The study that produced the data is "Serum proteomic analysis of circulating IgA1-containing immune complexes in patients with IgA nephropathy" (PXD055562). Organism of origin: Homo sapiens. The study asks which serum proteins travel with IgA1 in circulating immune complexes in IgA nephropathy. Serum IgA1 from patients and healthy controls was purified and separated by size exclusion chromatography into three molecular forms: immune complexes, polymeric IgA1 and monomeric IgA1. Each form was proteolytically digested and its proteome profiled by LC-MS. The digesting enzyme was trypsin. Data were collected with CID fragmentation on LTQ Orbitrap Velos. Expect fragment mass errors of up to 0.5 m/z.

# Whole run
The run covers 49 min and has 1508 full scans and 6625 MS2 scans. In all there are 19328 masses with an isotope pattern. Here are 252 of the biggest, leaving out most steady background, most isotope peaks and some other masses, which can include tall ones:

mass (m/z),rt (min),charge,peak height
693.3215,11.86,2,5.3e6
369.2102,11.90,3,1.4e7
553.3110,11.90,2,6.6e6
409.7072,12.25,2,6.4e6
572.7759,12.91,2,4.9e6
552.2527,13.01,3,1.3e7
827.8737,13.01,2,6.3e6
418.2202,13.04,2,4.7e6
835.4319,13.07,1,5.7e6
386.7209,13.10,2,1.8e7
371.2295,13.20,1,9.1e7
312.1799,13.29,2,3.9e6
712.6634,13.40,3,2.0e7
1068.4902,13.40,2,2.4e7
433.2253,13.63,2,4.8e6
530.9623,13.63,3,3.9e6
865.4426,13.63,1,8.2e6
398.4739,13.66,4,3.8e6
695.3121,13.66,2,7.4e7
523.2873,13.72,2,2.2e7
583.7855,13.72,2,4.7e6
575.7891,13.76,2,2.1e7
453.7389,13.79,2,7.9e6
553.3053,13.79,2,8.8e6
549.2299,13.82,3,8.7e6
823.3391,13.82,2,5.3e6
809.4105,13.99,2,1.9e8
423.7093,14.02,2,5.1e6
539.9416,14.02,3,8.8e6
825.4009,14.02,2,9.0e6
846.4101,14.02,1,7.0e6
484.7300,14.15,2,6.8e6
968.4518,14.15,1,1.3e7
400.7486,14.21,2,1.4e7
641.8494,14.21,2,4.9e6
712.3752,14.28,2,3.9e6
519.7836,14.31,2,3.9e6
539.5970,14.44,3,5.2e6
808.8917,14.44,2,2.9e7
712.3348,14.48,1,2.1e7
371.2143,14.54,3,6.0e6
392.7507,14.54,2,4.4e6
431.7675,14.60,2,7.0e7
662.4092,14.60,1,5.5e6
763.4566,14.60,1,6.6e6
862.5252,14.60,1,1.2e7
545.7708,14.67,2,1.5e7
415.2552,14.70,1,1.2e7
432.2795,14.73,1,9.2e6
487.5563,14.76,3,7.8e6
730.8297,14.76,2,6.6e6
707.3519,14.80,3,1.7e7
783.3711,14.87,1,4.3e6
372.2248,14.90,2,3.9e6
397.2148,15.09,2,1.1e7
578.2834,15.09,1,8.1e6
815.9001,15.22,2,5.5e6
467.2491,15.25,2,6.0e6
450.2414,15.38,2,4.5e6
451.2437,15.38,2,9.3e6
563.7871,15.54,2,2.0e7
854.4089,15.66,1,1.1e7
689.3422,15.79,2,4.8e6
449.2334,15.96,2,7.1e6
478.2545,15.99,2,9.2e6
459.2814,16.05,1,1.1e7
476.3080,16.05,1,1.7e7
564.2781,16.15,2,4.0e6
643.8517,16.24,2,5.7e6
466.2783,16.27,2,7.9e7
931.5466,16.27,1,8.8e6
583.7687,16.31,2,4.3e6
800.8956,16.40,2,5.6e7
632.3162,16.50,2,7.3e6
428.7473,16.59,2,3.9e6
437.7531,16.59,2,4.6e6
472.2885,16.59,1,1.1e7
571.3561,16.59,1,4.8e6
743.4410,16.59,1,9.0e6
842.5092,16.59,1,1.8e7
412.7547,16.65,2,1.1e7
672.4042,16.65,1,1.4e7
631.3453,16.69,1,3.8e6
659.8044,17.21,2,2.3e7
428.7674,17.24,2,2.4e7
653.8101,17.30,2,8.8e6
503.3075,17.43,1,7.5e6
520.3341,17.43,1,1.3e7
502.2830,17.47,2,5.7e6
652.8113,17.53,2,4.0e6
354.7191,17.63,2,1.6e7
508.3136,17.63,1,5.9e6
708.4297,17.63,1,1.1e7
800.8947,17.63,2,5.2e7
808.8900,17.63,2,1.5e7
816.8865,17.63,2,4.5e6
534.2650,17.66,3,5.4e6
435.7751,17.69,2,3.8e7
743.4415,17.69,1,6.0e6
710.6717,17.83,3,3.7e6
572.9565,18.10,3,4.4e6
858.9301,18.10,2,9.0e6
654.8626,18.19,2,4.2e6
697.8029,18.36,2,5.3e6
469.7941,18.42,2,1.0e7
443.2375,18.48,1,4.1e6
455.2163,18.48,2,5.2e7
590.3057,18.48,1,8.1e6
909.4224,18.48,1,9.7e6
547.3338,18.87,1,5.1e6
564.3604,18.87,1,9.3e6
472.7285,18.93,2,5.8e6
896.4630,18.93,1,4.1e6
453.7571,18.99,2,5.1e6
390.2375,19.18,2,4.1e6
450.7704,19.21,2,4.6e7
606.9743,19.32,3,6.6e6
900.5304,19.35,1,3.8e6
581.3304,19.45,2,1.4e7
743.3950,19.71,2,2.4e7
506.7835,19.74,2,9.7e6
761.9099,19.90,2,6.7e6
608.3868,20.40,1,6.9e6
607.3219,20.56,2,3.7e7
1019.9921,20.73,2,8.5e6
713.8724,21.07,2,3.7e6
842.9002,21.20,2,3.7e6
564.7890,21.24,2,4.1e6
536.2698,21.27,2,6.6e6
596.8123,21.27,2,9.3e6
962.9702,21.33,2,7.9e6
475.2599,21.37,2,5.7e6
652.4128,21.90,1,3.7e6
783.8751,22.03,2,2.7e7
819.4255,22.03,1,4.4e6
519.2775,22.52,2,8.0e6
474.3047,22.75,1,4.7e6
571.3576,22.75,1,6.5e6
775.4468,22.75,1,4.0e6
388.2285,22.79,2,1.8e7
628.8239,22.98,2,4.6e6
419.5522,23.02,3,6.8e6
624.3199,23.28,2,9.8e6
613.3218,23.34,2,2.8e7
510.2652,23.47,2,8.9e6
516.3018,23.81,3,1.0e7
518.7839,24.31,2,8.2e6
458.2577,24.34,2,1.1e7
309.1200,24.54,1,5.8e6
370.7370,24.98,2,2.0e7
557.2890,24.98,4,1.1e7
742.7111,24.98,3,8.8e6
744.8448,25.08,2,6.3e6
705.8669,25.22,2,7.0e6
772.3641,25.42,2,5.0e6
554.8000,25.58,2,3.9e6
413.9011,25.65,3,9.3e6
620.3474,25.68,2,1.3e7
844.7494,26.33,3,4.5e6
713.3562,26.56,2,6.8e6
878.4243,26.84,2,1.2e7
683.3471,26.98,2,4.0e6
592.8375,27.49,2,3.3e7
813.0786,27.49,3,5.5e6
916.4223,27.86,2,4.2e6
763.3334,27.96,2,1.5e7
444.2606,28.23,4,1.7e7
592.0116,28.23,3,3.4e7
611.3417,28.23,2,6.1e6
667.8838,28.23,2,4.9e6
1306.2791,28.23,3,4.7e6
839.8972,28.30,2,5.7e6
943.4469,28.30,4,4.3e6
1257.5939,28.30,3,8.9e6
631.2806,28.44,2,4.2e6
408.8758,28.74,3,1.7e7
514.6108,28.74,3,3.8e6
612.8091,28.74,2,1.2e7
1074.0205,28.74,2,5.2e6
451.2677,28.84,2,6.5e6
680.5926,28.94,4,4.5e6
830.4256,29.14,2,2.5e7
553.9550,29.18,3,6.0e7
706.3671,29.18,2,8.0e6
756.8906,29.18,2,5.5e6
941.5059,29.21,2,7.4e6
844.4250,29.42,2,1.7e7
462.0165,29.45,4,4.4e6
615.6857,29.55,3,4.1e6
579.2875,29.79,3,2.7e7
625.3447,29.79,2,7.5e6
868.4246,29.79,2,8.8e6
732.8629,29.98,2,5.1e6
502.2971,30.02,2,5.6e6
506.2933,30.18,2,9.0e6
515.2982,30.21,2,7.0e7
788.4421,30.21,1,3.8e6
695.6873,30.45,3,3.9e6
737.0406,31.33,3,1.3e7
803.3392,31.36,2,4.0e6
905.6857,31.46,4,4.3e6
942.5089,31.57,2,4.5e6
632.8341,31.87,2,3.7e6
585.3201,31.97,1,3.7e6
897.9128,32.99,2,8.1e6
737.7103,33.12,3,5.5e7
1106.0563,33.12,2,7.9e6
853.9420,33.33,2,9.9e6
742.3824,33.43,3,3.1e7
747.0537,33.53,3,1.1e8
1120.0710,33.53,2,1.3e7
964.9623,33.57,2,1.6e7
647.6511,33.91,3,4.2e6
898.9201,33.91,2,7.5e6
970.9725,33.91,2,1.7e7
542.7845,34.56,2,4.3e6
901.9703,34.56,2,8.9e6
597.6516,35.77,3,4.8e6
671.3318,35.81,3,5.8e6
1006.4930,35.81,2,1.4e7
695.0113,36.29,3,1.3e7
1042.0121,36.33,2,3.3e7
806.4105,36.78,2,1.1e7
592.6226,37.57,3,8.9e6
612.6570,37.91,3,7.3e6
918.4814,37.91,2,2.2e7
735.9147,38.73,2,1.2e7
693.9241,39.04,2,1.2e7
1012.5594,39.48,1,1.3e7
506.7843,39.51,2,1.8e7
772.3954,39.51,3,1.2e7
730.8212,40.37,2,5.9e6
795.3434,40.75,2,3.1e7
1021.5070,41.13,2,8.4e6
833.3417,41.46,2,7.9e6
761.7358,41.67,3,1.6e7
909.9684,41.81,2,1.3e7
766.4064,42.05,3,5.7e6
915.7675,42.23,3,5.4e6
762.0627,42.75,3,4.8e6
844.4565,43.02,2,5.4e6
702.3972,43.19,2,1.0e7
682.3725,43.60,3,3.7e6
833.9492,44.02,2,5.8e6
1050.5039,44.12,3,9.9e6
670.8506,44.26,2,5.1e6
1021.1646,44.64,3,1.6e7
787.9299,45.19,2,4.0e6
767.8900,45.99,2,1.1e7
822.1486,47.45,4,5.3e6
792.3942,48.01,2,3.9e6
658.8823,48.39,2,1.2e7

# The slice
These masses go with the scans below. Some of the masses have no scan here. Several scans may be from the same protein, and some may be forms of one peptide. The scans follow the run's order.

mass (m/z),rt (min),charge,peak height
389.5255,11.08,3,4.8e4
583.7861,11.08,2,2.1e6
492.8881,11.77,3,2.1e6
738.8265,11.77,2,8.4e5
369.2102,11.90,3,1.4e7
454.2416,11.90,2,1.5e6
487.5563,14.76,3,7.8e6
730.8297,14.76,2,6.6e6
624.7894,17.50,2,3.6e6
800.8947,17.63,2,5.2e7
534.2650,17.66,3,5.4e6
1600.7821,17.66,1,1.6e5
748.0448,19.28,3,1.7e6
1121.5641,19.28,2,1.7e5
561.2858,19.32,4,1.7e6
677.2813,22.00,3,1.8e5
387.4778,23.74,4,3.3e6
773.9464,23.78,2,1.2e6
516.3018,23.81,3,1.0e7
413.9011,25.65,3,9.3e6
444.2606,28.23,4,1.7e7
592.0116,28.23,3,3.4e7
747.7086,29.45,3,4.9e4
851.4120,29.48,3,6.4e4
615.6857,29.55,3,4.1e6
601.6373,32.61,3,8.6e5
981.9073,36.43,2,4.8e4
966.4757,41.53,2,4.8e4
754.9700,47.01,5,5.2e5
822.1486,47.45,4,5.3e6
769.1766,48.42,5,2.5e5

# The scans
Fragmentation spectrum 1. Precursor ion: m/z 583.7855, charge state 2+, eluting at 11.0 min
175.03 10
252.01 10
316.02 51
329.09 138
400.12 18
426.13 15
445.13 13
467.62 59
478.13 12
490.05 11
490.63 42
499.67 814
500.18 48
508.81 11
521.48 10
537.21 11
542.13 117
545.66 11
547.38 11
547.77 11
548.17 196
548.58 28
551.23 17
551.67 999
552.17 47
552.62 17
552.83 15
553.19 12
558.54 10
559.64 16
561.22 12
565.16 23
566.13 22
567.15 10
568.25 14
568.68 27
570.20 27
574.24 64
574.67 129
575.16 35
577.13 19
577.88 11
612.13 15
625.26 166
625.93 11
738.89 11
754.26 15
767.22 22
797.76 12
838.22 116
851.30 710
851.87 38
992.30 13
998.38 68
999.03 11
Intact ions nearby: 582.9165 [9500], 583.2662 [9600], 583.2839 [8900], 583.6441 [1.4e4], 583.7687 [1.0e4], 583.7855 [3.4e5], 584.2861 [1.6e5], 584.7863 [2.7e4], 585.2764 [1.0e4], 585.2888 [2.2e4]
Peptide: APM[Oxidation]PEPQAPGR (near certain)
From: Immunoglobulin heavy constant mu (IGHM, P01871) (or a close relative)
Peak identities: b3 (316.02), y3 (329.09), y9-H2O++ (490.63), y9++ (499.67), b5 (542.13), y10++ (548.17), parent-H2O++ (574.67), y6 (625.26), b7 (767.22), b8 (838.22), y8 (851.30), y9 (998.38)

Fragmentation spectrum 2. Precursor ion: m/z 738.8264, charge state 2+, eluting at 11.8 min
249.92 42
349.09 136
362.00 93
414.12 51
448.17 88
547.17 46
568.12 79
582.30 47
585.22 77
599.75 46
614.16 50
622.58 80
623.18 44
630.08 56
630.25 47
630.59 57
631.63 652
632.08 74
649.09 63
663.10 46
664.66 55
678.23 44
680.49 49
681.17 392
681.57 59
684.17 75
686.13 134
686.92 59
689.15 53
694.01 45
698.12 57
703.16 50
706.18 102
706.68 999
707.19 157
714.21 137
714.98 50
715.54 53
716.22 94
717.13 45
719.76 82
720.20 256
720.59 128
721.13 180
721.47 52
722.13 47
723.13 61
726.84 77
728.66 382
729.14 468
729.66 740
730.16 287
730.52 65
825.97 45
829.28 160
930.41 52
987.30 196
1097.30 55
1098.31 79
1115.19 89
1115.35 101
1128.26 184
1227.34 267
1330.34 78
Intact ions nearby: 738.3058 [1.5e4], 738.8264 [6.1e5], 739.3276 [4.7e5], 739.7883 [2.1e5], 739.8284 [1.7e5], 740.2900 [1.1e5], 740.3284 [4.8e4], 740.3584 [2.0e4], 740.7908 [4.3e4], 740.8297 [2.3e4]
Peptide: DVM[Oxidation]QGTDEHVVCK (near certain)
From: Immunoglobulin heavy constant mu (IGHM, P01871)
Peak identities: y2 (249.92), y3 (349.09), b3 (362.00), y4 (448.17), b5 (547.17), y5-NH3 (568.12), y5 (585.22), y11-H2O++ (622.58), b6-H2O (630.08), y11++ (631.63), y12++ (681.17), y6 (714.21), parent-H2O++ (729.66), y7 (829.28), y8 (930.41), y9 (987.30), y10-H2O (1097.30), y10-NH3 (1098.31), y10 (1115.35), b10 (1128.26), b11 (1227.34), b12 (1330.34)

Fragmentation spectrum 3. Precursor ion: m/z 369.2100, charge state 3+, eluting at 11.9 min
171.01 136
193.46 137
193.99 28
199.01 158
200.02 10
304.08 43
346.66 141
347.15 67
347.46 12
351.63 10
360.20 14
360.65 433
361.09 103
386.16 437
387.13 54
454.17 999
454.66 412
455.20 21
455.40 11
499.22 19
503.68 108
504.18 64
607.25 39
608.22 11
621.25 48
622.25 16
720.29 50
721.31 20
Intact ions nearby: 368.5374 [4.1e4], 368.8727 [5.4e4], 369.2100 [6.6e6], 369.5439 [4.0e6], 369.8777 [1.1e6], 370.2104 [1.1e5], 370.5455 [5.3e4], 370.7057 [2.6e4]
Peptide: VVAHEALPNR (likely)
From: Immunoglobulin heavy constant mu (IGHM, P01871) (or a close relative), if the peptide is right
Peak identities: a2 (171.01), y3++ (193.46), b2 (199.01), b6++ (304.08), b7++ (360.65), y3 (386.16), y3 isotope (387.13), y8++ (454.17), y4 (499.22), y9++ (503.68), b6 (607.25), b6 isotope (608.22), b7 (720.29), b7 isotope (721.31)

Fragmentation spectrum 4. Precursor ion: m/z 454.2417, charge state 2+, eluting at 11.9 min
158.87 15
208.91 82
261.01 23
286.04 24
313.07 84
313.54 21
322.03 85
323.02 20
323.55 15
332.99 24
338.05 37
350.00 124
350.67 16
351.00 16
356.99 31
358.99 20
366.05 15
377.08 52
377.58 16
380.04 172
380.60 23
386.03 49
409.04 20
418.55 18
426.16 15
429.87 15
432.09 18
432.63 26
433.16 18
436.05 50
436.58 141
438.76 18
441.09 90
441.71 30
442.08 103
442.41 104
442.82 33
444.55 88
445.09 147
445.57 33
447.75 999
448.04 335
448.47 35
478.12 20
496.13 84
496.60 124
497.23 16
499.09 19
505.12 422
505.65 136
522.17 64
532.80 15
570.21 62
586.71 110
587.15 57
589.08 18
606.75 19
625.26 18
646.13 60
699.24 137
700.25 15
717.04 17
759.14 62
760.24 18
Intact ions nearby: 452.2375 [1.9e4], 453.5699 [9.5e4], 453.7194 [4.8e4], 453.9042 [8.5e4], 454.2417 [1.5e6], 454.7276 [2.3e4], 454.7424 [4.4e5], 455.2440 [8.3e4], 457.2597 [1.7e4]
Peptide: AHEALPNR (toss-up)
From: Immunoglobulin heavy constant mu (IGHM, P01871) (or a close relative), if the peptide is right
Peak identities: b2 (208.91), b3 (338.05), y6++ (350.00), y3 (386.03), parent-H2O++ (445.09), b5 (522.17), y5 (570.21), y6 (699.24), y6 isotope (700.25)

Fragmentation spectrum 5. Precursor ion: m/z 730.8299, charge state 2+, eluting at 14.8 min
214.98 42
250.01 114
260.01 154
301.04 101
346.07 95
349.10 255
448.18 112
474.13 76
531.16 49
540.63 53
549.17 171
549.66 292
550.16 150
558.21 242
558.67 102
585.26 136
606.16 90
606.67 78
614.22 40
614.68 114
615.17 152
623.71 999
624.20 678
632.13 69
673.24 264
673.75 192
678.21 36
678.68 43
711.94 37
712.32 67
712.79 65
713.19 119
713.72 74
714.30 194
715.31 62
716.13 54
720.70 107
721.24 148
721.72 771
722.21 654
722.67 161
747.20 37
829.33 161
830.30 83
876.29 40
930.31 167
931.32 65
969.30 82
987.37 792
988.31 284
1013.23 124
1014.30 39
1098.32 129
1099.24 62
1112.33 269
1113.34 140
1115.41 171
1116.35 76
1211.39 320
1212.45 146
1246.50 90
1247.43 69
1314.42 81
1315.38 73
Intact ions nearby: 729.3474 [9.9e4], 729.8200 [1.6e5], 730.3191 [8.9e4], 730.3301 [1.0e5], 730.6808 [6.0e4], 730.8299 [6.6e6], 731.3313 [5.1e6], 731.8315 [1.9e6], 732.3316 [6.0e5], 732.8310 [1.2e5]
Compared with scan 2, this peptide measures about 15.99 Da lighter. The peaks in common include that scan's y3, y4, y5, y6, y7, y8, y9 and y10. Moved by the same mass: scan 2's b3 to 346.07, b5 to 531.16, b10 to 1112.33, b11 to 1211.39, b12 to 1314.42.
Peptide: DVMQGTDEHVVCK (near certain)
From: Immunoglobulin heavy constant mu (IGHM, P01871)
Peak identities: b2 (214.98), y2 (250.01), b3 (346.07), y3 (349.10), y4 (448.18), b4 (474.13), b5 (531.16), y10-H2O++ (549.17), y10++ (558.21), y5 (585.26), b11++ (606.16), b6-H2O (614.22), y11-H2O++ (614.68), b6-NH3 (615.17), y11++ (623.71), b6 (632.13), y12++ (673.24), y6 (714.30), y6 isotope (715.31), parent-H2O++ (721.72), b7 (747.20), y7 (829.33), y7 isotope (830.30), b8 (876.29), y8 (930.31), y8 isotope (931.32), y9-H2O (969.30), y9 (987.37), y9 isotope (988.31), b9 (1013.23), b9 isotope (1014.30), y10-NH3 (1098.32), y10-NH3 isotope (1099.24), b10 (1112.33), b10 isotope (1113.34), y10 (1115.41), y10 isotope (1116.35), b11 (1211.39), b11 isotope (1212.45), y11 (1246.50), y11 isotope (1247.43), b12 (1314.42), b12 isotope (1315.38)

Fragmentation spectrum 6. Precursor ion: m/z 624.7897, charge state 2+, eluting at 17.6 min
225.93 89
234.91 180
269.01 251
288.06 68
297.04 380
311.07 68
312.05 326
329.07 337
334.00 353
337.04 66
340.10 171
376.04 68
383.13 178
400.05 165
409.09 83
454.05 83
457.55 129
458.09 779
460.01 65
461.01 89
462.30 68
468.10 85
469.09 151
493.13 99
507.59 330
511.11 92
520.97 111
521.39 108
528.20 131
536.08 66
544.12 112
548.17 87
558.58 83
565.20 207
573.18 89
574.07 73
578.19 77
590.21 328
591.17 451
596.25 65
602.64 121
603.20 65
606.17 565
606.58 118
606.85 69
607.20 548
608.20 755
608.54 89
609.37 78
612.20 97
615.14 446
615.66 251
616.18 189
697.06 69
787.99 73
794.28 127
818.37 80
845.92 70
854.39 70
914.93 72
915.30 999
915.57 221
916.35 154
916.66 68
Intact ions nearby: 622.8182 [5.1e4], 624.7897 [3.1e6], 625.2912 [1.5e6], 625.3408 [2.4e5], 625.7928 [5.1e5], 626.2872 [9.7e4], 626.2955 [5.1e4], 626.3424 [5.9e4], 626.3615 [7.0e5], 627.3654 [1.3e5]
Peptide: MCVPDQDTAIR (very likely)
From: Immunoglobulin heavy constant mu (IGHM, P01871) (or a close relative)
Peak identities: b2 (234.91), y2 (288.06), b3 (334.00), y8++ (458.09), y4 (460.01), y9++ (507.59), b5-H2O (528.20), parent-H2O++ (615.66), y7 (818.37), y8 (915.30)

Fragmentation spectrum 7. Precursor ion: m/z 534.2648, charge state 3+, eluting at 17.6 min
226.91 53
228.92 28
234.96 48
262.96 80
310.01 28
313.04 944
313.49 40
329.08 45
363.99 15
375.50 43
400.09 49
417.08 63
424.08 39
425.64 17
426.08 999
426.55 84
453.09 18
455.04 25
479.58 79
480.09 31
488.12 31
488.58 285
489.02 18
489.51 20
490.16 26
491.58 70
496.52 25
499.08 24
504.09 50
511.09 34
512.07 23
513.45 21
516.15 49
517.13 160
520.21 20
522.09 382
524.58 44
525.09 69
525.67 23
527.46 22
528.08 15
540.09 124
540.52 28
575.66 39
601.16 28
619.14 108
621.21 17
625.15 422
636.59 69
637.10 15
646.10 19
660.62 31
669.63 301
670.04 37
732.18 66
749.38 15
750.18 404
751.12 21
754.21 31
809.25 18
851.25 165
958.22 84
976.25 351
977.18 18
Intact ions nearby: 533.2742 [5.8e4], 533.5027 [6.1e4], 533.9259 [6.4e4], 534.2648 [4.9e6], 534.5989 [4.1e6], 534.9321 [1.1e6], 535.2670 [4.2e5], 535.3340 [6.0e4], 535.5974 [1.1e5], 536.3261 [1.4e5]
Compared with scan 1, this peptide measures about 434.22 Da heavier. Recurring here: that scan's y3, y6 and y8. Moved by the same mass: that scan's b3 to 750.18 (b7 here), b5 to 976.25 (b9 here).
Peptide: YVTSAPMPEPQAPGR (near certain)
From: Immunoglobulin heavy constant mu (IGHM, P01871) (or a close relative)
Peak identities: a2 (234.96), b2 (262.96), y6++ (313.04), y3 (329.08), b3 (363.99), b7++ (375.50), y4 (400.09), b8++ (424.08), y8++ (426.08), b9++ (488.58), y9++ (491.58), b5-H2O (504.09), y5-NH3 (511.09), b5 (522.09), y10++ (540.09), y11++ (575.66), b6 or y12++ (619.14), y6 (625.15), y13++ (669.63), b7-H2O (732.18), b7 (750.18), b7 isotope (751.12), y7 (754.21), y8 (851.25), b9-H2O (958.22), b9 (976.25), b9 isotope (977.18)

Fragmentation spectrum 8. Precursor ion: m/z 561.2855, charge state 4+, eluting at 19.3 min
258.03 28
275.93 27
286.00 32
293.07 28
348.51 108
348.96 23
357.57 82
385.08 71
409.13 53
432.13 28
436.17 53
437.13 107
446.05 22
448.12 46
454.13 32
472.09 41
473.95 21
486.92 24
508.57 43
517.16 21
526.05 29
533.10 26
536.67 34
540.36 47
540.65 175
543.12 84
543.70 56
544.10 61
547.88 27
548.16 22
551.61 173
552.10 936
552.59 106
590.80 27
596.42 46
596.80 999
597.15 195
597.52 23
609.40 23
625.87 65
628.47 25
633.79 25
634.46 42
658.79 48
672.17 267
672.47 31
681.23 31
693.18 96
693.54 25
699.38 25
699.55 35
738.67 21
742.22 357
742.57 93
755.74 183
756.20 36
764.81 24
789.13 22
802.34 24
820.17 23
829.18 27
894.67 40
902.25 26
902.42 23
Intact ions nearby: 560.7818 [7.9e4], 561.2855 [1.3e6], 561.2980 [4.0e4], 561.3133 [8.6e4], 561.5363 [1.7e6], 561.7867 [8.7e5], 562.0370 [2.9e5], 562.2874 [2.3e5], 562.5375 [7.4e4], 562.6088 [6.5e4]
Peptide: QVLLPSKDVM[Oxidation]QGTDEHVVCK (near certain)
From: Immunoglobulin heavy constant mu (IGHM, P01871)
Peak identities: y6++ (357.57), b4-NH3 (437.13), y16+++ (597.15), b14-H2O++ (755.74)

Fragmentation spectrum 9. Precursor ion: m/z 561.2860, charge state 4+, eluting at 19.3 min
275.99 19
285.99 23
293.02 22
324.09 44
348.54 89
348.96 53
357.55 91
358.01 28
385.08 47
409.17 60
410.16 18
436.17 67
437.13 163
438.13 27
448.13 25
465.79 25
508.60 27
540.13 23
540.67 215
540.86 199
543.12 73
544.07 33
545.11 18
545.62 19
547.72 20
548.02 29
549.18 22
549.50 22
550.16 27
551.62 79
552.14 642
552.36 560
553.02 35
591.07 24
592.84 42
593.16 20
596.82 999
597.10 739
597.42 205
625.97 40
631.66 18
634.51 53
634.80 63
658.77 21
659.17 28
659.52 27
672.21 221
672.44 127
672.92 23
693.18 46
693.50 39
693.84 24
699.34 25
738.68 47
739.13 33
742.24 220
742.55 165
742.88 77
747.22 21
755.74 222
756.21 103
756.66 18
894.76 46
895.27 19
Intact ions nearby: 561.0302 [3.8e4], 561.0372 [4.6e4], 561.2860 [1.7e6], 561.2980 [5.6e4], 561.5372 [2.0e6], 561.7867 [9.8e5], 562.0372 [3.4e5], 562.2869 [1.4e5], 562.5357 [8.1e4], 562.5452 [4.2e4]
Peptide: QVLLPSKDVM[Oxidation]QGTDEHVVCK (near certain)
From: Immunoglobulin heavy constant mu (IGHM, P01871)
Peak identities: y6++ (357.55), b4-NH3 (437.13), b4-NH3 isotope (438.13), y4 (448.13), y16+++ (597.10), y18+++ or y12-H2O++ (672.44), b14-H2O++ (755.74)

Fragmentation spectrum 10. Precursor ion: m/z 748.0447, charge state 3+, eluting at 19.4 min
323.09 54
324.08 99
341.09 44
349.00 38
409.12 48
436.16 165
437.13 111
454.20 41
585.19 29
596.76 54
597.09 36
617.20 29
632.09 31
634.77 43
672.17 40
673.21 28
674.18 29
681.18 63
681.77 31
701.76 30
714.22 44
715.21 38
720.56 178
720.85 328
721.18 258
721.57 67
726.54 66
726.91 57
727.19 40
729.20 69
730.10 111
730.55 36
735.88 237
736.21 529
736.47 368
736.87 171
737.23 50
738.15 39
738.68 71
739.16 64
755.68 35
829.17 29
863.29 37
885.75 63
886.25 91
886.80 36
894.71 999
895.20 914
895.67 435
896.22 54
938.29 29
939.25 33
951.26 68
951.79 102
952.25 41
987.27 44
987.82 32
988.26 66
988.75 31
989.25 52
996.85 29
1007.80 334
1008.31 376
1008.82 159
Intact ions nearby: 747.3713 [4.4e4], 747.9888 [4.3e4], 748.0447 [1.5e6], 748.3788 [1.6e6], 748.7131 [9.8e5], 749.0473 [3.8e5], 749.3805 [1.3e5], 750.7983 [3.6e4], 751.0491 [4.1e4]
Peptide: QVLLPSKDVM[Oxidation]QGTDEHVVCK (near certain)
From: Immunoglobulin heavy constant mu (IGHM, P01871)
Peak identities: b3-NH3 (324.08), b3 (341.09), b4-H2O (436.16), b4 (454.20), y5 (585.19), y6 (714.22), y13-H2O++ (730.10), y16-H2O++ or y16-NH3++ (886.25), y16++ (894.71), y17++ (951.79), y18++ (1008.31)

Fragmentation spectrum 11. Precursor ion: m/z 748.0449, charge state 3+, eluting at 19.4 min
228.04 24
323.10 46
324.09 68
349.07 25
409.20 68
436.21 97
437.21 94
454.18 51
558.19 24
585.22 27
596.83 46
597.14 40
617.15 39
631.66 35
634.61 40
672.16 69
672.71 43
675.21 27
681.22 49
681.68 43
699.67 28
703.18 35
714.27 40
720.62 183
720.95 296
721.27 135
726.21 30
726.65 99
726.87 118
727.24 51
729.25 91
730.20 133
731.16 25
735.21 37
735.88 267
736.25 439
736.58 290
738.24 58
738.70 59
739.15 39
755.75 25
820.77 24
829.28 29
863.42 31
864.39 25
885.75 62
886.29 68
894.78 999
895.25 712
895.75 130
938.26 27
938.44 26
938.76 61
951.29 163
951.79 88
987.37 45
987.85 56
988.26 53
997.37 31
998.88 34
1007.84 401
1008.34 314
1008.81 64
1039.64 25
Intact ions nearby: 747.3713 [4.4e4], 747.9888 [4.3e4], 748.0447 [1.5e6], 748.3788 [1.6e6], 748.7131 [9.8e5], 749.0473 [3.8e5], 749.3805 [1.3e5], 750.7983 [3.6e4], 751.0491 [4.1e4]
The same precursor as scan 10 and at about the same time. Shared peaks include scan 10's b4, y5, y6, y16++, y17++ and y18++.
Peptide: QVLLPSKDVM[Oxidation]QGTDEHVVCK (near certain)
From: Immunoglobulin heavy constant mu (IGHM, P01871)
Peak identities: b2 (228.04), y3 (349.07), b4-H2O (436.21), b4 (454.18), y5 (585.22), y6 (714.27), y13-H2O++ or y13-NH3++ (730.20), y16++ (894.78), y17++ (951.29), y9 (987.37), y18++ (1007.84)

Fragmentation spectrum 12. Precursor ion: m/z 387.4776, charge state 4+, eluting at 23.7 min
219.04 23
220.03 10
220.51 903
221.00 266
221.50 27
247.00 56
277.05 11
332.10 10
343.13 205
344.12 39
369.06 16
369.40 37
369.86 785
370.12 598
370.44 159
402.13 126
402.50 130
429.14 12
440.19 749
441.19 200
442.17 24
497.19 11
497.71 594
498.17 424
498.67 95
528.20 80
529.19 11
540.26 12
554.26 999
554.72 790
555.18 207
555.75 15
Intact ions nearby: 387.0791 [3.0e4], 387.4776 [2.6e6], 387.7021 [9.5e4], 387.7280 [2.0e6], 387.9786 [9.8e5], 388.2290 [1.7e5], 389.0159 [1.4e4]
Peptide: LHRPDVYLLPPAR (very likely)
From: Immunoglobulin heavy constant mu (IGHM, P01871) (or a close relative)
Peak identities: y3 (343.13), b9+++ (370.12), b10+++ (402.50), y4 (440.19), b8++ (497.71), b9++ (554.26)

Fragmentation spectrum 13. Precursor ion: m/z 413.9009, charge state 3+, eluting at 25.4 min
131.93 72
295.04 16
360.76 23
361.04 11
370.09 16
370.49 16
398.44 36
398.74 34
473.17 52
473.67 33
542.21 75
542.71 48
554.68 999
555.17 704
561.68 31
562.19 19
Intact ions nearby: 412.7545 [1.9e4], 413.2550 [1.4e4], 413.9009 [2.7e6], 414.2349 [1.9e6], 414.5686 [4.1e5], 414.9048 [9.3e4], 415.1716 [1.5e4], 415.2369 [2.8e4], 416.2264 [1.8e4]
Peptide: GVALHRPDVYL (likely)
From: Immunoglobulin heavy constant mu (IGHM, P01871) (or a close relative), if the peptide is right
Peak identities: y1 (131.93), b9++ (473.17), y9++ (542.21), b10++ (554.68)

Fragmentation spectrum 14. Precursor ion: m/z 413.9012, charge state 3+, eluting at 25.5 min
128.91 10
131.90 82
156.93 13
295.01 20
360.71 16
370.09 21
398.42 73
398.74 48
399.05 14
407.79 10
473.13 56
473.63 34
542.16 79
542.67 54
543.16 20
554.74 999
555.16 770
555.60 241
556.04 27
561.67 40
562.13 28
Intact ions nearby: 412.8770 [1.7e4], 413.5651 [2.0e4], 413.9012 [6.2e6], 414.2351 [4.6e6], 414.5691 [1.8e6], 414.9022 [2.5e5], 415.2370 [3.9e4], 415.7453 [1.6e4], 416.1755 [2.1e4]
Peptide: GVALHRPDVYL (toss-up)
From: Immunoglobulin heavy constant mu (IGHM, P01871) (or a close relative), if the peptide is right
Peak identities: y1 (131.90), b9++ (473.13), y9++ (542.16), b10++ (554.74)

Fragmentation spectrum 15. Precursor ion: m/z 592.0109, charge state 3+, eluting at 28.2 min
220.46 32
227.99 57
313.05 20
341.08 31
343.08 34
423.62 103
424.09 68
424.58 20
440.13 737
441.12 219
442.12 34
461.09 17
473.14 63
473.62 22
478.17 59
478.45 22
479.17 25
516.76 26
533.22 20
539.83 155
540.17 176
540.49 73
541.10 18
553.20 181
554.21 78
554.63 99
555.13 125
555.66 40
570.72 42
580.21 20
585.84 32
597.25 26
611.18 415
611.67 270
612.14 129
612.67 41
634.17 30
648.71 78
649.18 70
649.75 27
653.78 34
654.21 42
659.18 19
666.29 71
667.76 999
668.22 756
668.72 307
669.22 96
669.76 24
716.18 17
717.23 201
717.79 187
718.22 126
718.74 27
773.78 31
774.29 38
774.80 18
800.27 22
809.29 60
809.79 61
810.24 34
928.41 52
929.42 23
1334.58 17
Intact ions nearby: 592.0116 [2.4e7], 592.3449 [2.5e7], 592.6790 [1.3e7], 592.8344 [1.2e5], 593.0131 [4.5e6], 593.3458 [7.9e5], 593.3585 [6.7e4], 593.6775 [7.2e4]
Compared with scan 12, the neutral mass is about 227.13 Da heavier. Shared peaks include that scan's y3 and y4. Shifted by that mass, divided by the ion's charge: that scan's b8++ to 611.18 (b11++ here), b9++ to 667.76 (b12++ here).
Peptide: GVALHRPDVYLLPPAR (near certain)
From: Immunoglobulin heavy constant mu (IGHM, P01871) (or a close relative)
Peak identities: b3 (227.99), b4 (341.08), y3 (343.08), b8++ (423.62), y4 (440.13), y4 isotope (441.12), b5 (478.17), y14+++ (540.17), y5 (553.20), y5 isotope (554.21), b10++ (555.13), y10++ (570.72), b11++ (611.18), b6 (634.17), y11++ (648.71), y6 (666.29), b12++ (667.76), y12++ (717.23), y13++ (773.78), y14++ (809.29), y8 (928.41), y8 isotope (929.42), b12 (1334.58)

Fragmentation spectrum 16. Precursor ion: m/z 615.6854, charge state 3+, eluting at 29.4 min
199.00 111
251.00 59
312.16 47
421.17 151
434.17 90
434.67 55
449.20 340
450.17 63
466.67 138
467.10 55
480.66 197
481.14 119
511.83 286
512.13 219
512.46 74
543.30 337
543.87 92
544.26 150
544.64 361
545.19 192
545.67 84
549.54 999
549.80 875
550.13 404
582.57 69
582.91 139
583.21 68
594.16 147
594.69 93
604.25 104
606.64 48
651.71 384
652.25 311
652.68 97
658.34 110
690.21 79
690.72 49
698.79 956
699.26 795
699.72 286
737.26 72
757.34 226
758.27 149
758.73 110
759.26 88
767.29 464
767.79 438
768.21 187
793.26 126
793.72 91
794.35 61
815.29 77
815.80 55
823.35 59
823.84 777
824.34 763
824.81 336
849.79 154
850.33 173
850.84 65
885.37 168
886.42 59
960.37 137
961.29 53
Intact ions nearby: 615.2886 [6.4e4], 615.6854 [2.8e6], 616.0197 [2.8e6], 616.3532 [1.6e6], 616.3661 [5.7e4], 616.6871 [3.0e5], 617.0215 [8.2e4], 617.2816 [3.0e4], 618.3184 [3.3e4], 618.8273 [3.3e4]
Peptide: VVLHPNYHQVDIGLIK (near certain)
From: Haptoglobin-related protein (HPR, P00739)
Peak identities: b2 (199.00), b3 (312.16), a4 (421.17), y11+++ or y8-H2O++ (434.17), b4 (449.20), b4 isotope (450.17), b8++ (480.66), y9++ (511.83), y5 (543.30), b9++ (544.64), y14+++ (549.54), y15+++ (582.91), b10++ (594.16), b11++ (651.71), y6 (658.34), y12++ (698.79), y7 (757.34), y13++ (767.29), b14++ (793.26), b7 (823.35), y14++ (823.84), b15++ (850.33), y8 (885.37), y8 isotope (886.42), b8 (960.37), b8 isotope (961.29)

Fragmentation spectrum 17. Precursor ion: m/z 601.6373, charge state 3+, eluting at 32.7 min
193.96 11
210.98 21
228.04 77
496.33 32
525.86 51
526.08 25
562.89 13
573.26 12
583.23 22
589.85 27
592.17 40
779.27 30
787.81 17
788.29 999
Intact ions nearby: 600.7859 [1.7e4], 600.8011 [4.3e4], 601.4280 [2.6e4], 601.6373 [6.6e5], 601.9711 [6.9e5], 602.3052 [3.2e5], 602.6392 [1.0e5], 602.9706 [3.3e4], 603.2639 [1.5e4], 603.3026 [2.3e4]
Peptide: VQPILNEHTFCVGMSK (toss-up)
From: Haptoglobin-related protein (HPR, P00739), if the peptide is right
Peak identities: b2-NH3 (210.98), b2 (228.04), y9-H2O++ (496.33), y14+++ (526.08), y14++ (788.29)

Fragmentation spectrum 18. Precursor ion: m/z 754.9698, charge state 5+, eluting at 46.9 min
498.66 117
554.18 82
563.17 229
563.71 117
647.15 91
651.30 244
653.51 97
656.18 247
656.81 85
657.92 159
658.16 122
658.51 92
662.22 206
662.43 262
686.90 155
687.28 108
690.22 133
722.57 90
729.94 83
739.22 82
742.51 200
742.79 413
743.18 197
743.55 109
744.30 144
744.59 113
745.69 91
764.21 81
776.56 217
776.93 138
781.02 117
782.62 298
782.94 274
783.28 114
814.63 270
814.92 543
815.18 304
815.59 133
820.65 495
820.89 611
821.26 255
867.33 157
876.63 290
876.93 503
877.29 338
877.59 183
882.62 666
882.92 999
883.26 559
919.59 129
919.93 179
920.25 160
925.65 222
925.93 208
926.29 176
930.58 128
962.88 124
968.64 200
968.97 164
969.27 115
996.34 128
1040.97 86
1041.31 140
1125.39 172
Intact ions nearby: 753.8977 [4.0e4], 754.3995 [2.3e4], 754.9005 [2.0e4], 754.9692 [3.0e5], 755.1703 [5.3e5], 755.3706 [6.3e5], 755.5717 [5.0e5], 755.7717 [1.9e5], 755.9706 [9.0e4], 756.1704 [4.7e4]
Peptide: no confident match

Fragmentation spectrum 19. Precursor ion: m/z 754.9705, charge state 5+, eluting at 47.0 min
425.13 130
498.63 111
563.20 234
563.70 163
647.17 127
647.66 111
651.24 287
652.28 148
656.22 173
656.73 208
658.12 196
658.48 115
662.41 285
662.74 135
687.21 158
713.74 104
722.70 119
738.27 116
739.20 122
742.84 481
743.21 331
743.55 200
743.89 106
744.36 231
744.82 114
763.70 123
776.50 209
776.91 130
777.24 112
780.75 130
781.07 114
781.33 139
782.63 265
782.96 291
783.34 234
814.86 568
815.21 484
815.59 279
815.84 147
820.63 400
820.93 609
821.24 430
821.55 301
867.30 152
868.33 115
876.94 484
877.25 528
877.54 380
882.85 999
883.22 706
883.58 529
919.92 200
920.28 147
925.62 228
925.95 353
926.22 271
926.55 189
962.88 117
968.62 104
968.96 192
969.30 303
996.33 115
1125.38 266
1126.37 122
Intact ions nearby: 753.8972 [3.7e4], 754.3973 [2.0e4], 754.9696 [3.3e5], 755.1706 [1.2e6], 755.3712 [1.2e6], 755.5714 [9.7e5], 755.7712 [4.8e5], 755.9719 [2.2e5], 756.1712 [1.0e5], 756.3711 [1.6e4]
Peptide: unidentified

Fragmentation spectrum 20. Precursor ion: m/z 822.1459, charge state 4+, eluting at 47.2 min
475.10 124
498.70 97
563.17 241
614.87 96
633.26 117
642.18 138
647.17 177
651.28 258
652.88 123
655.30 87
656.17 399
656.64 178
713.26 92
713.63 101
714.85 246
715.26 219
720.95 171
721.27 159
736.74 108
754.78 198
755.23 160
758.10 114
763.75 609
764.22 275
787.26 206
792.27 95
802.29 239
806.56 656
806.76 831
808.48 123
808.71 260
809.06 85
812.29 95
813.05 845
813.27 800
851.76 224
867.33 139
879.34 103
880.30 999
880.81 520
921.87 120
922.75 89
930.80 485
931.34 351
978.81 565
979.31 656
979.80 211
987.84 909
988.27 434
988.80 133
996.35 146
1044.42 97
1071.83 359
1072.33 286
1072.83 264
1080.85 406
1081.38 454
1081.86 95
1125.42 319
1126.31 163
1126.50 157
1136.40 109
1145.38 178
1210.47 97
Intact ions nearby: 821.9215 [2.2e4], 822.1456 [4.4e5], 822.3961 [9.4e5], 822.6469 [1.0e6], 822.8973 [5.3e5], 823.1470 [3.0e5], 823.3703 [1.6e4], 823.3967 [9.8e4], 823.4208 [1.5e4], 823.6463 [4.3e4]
Peptide: HSILTVSEEEWNTGETYTCVVAHEALPNR (very likely)
From: Immunoglobulin heavy constant mu (IGHM, P01871)
Peak identities: b9++ (498.70), b6 (651.28), b11++ (656.17), b12++ (713.63), y20+++ or b13++ (764.22), y14++ (787.26), b8 (867.33), y23+++ (879.34), y16++ (880.30), y17++ (930.80), y18++ (987.84), b9 (996.35), y19++ (1081.38), b10 (1125.42), b10 isotope (1126.31)

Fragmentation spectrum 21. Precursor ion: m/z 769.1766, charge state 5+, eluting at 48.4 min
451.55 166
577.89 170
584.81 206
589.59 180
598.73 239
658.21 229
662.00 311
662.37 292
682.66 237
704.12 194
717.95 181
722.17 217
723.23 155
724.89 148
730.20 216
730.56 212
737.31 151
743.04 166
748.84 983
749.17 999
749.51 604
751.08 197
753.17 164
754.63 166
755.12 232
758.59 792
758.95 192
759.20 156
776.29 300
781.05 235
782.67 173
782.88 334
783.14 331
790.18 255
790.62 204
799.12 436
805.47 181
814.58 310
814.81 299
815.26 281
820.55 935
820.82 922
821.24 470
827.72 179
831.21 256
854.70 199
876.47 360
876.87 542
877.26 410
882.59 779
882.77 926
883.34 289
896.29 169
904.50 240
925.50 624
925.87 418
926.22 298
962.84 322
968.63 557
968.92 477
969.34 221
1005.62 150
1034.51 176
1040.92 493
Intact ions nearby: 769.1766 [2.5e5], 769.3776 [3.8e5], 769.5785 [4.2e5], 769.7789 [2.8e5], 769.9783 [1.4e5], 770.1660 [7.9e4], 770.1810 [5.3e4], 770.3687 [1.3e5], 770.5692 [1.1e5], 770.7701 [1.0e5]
Peptide: no peptide assigned

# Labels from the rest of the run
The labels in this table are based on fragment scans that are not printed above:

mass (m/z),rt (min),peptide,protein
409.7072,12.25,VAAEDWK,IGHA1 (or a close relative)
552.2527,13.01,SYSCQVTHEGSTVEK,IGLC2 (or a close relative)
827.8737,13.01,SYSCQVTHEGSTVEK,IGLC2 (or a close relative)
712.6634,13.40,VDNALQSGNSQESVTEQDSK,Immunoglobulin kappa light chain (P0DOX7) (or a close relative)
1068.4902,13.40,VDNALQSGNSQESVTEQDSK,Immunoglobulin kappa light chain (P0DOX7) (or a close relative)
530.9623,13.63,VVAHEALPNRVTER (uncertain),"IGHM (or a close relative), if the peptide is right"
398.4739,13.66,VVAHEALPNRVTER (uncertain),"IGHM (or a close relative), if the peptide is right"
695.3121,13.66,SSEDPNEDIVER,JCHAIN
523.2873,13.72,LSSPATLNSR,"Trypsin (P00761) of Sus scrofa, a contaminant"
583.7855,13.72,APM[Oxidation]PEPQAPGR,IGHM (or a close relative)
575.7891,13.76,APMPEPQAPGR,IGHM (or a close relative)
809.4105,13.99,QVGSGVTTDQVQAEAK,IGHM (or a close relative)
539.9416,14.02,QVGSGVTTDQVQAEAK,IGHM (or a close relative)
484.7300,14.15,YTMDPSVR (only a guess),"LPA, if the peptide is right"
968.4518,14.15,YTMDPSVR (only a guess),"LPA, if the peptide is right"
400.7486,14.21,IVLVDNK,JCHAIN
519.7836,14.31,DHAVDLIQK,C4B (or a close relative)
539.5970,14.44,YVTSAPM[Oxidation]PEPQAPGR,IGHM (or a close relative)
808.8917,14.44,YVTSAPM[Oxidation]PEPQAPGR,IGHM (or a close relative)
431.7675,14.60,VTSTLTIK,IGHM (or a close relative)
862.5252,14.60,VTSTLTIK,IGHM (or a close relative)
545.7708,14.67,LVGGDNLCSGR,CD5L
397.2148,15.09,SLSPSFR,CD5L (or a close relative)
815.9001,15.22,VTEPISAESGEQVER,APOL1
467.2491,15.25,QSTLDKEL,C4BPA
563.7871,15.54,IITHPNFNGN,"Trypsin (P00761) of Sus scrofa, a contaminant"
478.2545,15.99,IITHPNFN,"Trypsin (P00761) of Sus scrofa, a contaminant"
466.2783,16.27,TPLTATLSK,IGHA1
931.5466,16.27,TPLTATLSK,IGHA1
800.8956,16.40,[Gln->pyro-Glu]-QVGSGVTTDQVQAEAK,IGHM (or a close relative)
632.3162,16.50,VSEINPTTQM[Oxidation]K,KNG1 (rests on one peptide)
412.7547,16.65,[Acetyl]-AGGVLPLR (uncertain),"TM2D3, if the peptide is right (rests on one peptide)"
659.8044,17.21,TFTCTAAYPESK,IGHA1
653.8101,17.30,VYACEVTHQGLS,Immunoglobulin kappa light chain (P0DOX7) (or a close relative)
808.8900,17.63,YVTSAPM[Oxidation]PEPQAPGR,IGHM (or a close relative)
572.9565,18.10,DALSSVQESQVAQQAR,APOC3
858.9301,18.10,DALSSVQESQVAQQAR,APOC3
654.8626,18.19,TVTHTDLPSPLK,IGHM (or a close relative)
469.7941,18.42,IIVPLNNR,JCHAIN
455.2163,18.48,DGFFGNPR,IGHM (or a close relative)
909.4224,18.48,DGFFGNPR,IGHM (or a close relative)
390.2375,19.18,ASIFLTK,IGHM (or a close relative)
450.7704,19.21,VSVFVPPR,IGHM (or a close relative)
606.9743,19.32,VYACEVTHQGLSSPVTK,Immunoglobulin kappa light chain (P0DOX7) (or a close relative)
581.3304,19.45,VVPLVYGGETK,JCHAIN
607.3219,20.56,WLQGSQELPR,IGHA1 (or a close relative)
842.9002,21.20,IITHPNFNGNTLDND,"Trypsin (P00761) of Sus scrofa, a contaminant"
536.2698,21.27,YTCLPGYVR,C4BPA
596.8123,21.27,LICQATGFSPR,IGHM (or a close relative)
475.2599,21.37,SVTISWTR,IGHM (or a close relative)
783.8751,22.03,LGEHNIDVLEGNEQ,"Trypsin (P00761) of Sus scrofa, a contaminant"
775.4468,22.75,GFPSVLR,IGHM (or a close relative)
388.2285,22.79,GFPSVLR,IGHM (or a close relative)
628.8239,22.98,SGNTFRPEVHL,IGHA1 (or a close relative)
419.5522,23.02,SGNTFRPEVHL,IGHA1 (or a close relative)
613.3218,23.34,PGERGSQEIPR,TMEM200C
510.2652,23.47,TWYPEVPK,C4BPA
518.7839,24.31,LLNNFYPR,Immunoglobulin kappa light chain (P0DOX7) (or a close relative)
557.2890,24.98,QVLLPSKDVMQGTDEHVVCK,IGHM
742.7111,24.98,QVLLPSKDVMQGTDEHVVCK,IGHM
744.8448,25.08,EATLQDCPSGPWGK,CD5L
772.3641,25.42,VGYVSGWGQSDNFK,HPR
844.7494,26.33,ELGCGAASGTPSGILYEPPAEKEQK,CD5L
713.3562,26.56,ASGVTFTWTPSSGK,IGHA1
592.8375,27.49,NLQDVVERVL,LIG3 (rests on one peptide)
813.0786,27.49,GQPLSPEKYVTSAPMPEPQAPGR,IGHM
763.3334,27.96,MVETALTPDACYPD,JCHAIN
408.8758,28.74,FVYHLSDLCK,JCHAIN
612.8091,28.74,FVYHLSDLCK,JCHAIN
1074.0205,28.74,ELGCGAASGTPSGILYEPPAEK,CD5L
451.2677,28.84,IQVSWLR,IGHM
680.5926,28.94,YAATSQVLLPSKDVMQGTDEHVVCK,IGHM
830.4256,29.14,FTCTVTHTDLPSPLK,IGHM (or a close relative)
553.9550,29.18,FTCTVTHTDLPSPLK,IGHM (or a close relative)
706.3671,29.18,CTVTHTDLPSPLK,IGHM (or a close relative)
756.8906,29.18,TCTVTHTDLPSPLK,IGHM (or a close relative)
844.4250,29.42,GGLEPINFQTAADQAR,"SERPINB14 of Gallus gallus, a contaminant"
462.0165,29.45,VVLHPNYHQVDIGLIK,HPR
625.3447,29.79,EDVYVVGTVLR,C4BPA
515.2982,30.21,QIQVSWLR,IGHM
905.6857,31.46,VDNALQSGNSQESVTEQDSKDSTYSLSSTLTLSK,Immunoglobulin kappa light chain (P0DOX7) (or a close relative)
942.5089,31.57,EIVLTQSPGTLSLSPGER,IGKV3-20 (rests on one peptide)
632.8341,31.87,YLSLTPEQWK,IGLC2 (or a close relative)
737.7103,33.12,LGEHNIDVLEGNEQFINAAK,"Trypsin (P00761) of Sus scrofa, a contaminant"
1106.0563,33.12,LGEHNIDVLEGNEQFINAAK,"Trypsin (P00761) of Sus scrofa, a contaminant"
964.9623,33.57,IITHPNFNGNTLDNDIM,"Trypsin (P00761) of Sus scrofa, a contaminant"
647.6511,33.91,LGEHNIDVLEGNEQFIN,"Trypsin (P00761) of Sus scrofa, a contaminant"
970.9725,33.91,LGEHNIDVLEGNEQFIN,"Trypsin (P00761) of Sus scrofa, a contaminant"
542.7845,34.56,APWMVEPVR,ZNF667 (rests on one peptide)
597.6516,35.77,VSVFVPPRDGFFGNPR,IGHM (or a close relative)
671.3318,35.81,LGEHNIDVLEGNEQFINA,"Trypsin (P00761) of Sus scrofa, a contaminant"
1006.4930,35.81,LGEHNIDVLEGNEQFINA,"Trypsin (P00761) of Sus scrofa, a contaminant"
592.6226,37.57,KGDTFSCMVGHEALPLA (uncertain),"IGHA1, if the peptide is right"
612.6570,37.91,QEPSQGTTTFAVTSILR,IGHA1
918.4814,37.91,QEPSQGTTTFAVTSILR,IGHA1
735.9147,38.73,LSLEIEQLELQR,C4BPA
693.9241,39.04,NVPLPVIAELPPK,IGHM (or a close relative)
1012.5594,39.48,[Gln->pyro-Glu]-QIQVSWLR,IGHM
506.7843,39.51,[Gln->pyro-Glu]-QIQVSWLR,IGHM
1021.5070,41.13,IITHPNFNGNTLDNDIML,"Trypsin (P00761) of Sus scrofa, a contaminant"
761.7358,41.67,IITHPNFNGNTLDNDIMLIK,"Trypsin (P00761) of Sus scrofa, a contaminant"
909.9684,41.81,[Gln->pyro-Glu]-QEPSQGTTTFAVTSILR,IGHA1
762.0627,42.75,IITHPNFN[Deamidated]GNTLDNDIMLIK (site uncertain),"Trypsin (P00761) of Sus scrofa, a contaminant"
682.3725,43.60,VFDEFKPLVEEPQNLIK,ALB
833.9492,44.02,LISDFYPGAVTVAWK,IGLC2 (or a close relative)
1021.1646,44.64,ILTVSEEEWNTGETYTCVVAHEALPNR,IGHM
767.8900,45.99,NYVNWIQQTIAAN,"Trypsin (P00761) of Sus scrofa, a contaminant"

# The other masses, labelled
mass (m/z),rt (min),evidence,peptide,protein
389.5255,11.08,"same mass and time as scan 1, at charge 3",APM[Oxidation]PEPQAPGR,IGHM (or a close relative)
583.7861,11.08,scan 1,APM[Oxidation]PEPQAPGR,IGHM (or a close relative)
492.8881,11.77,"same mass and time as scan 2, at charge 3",DVM[Oxidation]QGTDEHVVCK,IGHM
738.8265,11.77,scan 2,DVM[Oxidation]QGTDEHVVCK,IGHM
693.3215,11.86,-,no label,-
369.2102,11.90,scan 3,VVAHEALPNR (uncertain),"IGHM (or a close relative), if the peptide is right"
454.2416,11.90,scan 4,AHEALPNR (uncertain),"IGHM (or a close relative), if the peptide is right"
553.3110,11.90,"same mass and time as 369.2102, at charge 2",VVAHEALPNR (uncertain),"IGHM (or a close relative), if the peptide is right"
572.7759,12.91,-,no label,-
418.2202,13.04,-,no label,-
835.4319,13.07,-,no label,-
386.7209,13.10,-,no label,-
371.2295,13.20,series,"probably a PEG-type polymer or detergent, in a series 44.026 Da apart in neutral mass",-
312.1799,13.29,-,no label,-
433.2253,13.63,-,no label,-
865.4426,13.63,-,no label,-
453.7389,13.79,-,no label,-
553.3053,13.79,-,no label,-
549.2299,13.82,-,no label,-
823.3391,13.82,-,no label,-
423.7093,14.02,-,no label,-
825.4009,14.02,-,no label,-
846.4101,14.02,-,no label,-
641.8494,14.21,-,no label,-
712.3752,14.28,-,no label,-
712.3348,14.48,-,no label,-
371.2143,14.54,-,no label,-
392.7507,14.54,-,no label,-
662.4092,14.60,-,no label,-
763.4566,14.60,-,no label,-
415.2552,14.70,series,"probably a PEG-type polymer or detergent, in a series 44.026 Da apart in neutral mass",-
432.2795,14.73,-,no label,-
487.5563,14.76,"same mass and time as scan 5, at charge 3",DVMQGTDEHVVCK,IGHM
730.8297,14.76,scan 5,DVMQGTDEHVVCK,IGHM
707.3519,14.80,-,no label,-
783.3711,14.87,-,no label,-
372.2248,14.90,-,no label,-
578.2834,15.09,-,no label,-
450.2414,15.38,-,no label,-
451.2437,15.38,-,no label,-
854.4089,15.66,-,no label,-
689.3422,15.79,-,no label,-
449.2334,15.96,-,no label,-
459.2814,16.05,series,"probably a PEG-type polymer or detergent, in a series 44.026 Da apart in neutral mass",-
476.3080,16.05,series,"probably a PEG-type polymer or detergent, in a series 44.026 Da apart in neutral mass",-
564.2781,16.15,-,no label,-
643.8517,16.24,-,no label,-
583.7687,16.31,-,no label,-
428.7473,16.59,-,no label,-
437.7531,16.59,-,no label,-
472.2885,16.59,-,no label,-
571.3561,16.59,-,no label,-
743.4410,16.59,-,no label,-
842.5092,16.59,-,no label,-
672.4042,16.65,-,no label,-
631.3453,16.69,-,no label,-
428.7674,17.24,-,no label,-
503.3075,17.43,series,"probably a PEG-type polymer or detergent, in a series 44.026 Da apart in neutral mass",-
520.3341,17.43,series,"probably a PEG-type polymer or detergent, in a series 44.026 Da apart in neutral mass",-
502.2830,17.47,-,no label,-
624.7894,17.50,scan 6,MCVPDQDTAIR,IGHM (or a close relative)
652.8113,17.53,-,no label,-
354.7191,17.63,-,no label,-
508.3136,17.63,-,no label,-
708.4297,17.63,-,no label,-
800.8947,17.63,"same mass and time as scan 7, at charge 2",YVTSAPMPEPQAPGR,IGHM (or a close relative)
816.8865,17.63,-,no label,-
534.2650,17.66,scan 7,YVTSAPMPEPQAPGR,IGHM (or a close relative)
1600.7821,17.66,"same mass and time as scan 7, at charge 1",YVTSAPMPEPQAPGR,IGHM (or a close relative)
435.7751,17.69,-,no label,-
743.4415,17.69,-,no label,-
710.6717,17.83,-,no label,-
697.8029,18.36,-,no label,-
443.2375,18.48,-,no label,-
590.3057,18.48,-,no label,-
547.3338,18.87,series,"probably a PEG-type polymer or detergent, in a series 44.026 Da apart in neutral mass",-
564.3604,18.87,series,"probably a PEG-type polymer or detergent, in a series 44.026 Da apart in neutral mass",-
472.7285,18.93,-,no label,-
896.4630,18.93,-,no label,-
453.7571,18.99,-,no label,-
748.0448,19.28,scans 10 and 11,QVLLPSKDVM[Oxidation]QGTDEHVVCK,IGHM
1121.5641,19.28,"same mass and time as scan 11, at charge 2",QVLLPSKDVM[Oxidation]QGTDEHVVCK,IGHM
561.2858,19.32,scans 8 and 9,QVLLPSKDVM[Oxidation]QGTDEHVVCK,IGHM
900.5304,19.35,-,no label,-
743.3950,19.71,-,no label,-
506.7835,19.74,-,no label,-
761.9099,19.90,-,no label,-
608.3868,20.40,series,"probably a PEG-type polymer or detergent, in a series 44.026 Da apart in neutral mass",-
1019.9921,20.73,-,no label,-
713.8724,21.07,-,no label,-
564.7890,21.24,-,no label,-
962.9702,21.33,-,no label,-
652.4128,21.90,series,"probably a PEG-type polymer or detergent, in a series 44.026 Da apart in neutral mass",-
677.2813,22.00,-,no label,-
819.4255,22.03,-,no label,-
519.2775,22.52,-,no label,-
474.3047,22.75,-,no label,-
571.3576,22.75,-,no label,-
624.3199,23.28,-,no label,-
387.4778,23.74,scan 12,LHRPDVYLLPPAR,IGHM (or a close relative)
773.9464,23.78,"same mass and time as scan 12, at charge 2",LHRPDVYLLPPAR,IGHM (or a close relative)
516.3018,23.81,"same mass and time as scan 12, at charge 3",LHRPDVYLLPPAR,IGHM (or a close relative)
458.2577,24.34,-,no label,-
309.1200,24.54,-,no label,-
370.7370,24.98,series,"probably a PEG-type polymer or detergent, in a series 44.026 Da apart in neutral mass",-
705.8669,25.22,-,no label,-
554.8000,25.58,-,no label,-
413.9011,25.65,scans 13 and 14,GVALHRPDVYL (uncertain),"IGHM (or a close relative), if the peptide is right"
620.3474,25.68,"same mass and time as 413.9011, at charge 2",GVALHRPDVYL (uncertain),"IGHM (or a close relative), if the peptide is right"
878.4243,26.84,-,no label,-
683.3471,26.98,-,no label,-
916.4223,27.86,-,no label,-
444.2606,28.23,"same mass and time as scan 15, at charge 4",GVALHRPDVYLLPPAR,IGHM (or a close relative)
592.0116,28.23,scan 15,GVALHRPDVYLLPPAR,IGHM (or a close relative)
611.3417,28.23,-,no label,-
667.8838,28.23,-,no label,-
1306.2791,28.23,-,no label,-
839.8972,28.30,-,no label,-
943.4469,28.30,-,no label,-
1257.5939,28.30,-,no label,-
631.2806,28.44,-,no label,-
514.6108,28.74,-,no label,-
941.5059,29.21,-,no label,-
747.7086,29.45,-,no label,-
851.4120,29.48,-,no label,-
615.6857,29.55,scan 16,VVLHPNYHQVDIGLIK,HPR
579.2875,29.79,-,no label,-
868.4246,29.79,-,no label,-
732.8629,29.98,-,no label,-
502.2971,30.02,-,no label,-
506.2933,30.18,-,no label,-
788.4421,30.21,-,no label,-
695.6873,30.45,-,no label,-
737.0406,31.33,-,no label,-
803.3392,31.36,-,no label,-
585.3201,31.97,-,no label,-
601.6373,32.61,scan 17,VQPILNEHTFCVGMSK (uncertain),"HPR, if the peptide is right"
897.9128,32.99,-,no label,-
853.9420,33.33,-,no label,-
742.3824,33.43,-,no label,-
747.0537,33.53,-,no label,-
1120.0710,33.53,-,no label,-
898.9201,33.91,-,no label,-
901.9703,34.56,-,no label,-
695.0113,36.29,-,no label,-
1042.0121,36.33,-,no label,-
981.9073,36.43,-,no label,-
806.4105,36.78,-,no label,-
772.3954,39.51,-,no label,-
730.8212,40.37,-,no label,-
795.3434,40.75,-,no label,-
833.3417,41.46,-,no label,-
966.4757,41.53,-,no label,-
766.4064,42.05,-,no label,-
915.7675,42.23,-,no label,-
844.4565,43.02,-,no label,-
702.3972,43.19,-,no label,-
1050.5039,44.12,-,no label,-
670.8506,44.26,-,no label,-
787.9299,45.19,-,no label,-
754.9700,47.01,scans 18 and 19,no label,-
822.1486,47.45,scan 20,HSILTVSEEEWNTGETYTCVVAHEALPNR,IGHM
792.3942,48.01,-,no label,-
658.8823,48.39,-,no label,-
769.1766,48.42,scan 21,no label,-

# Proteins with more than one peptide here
- Scans 1, 2, 5, 6, 7, 8, 9, 10, 11, 12, 15 and 20: 8 peptides of Immunoglobulin heavy constant mu (IGHM, P01871). These scans cover residues 70-89, 213-223, 323-338, 377-391 and 395-423 of its 474 residues. 5 of the peptides could also come from a close relative. Scans 3, 4, 13 and 14 may belong here too.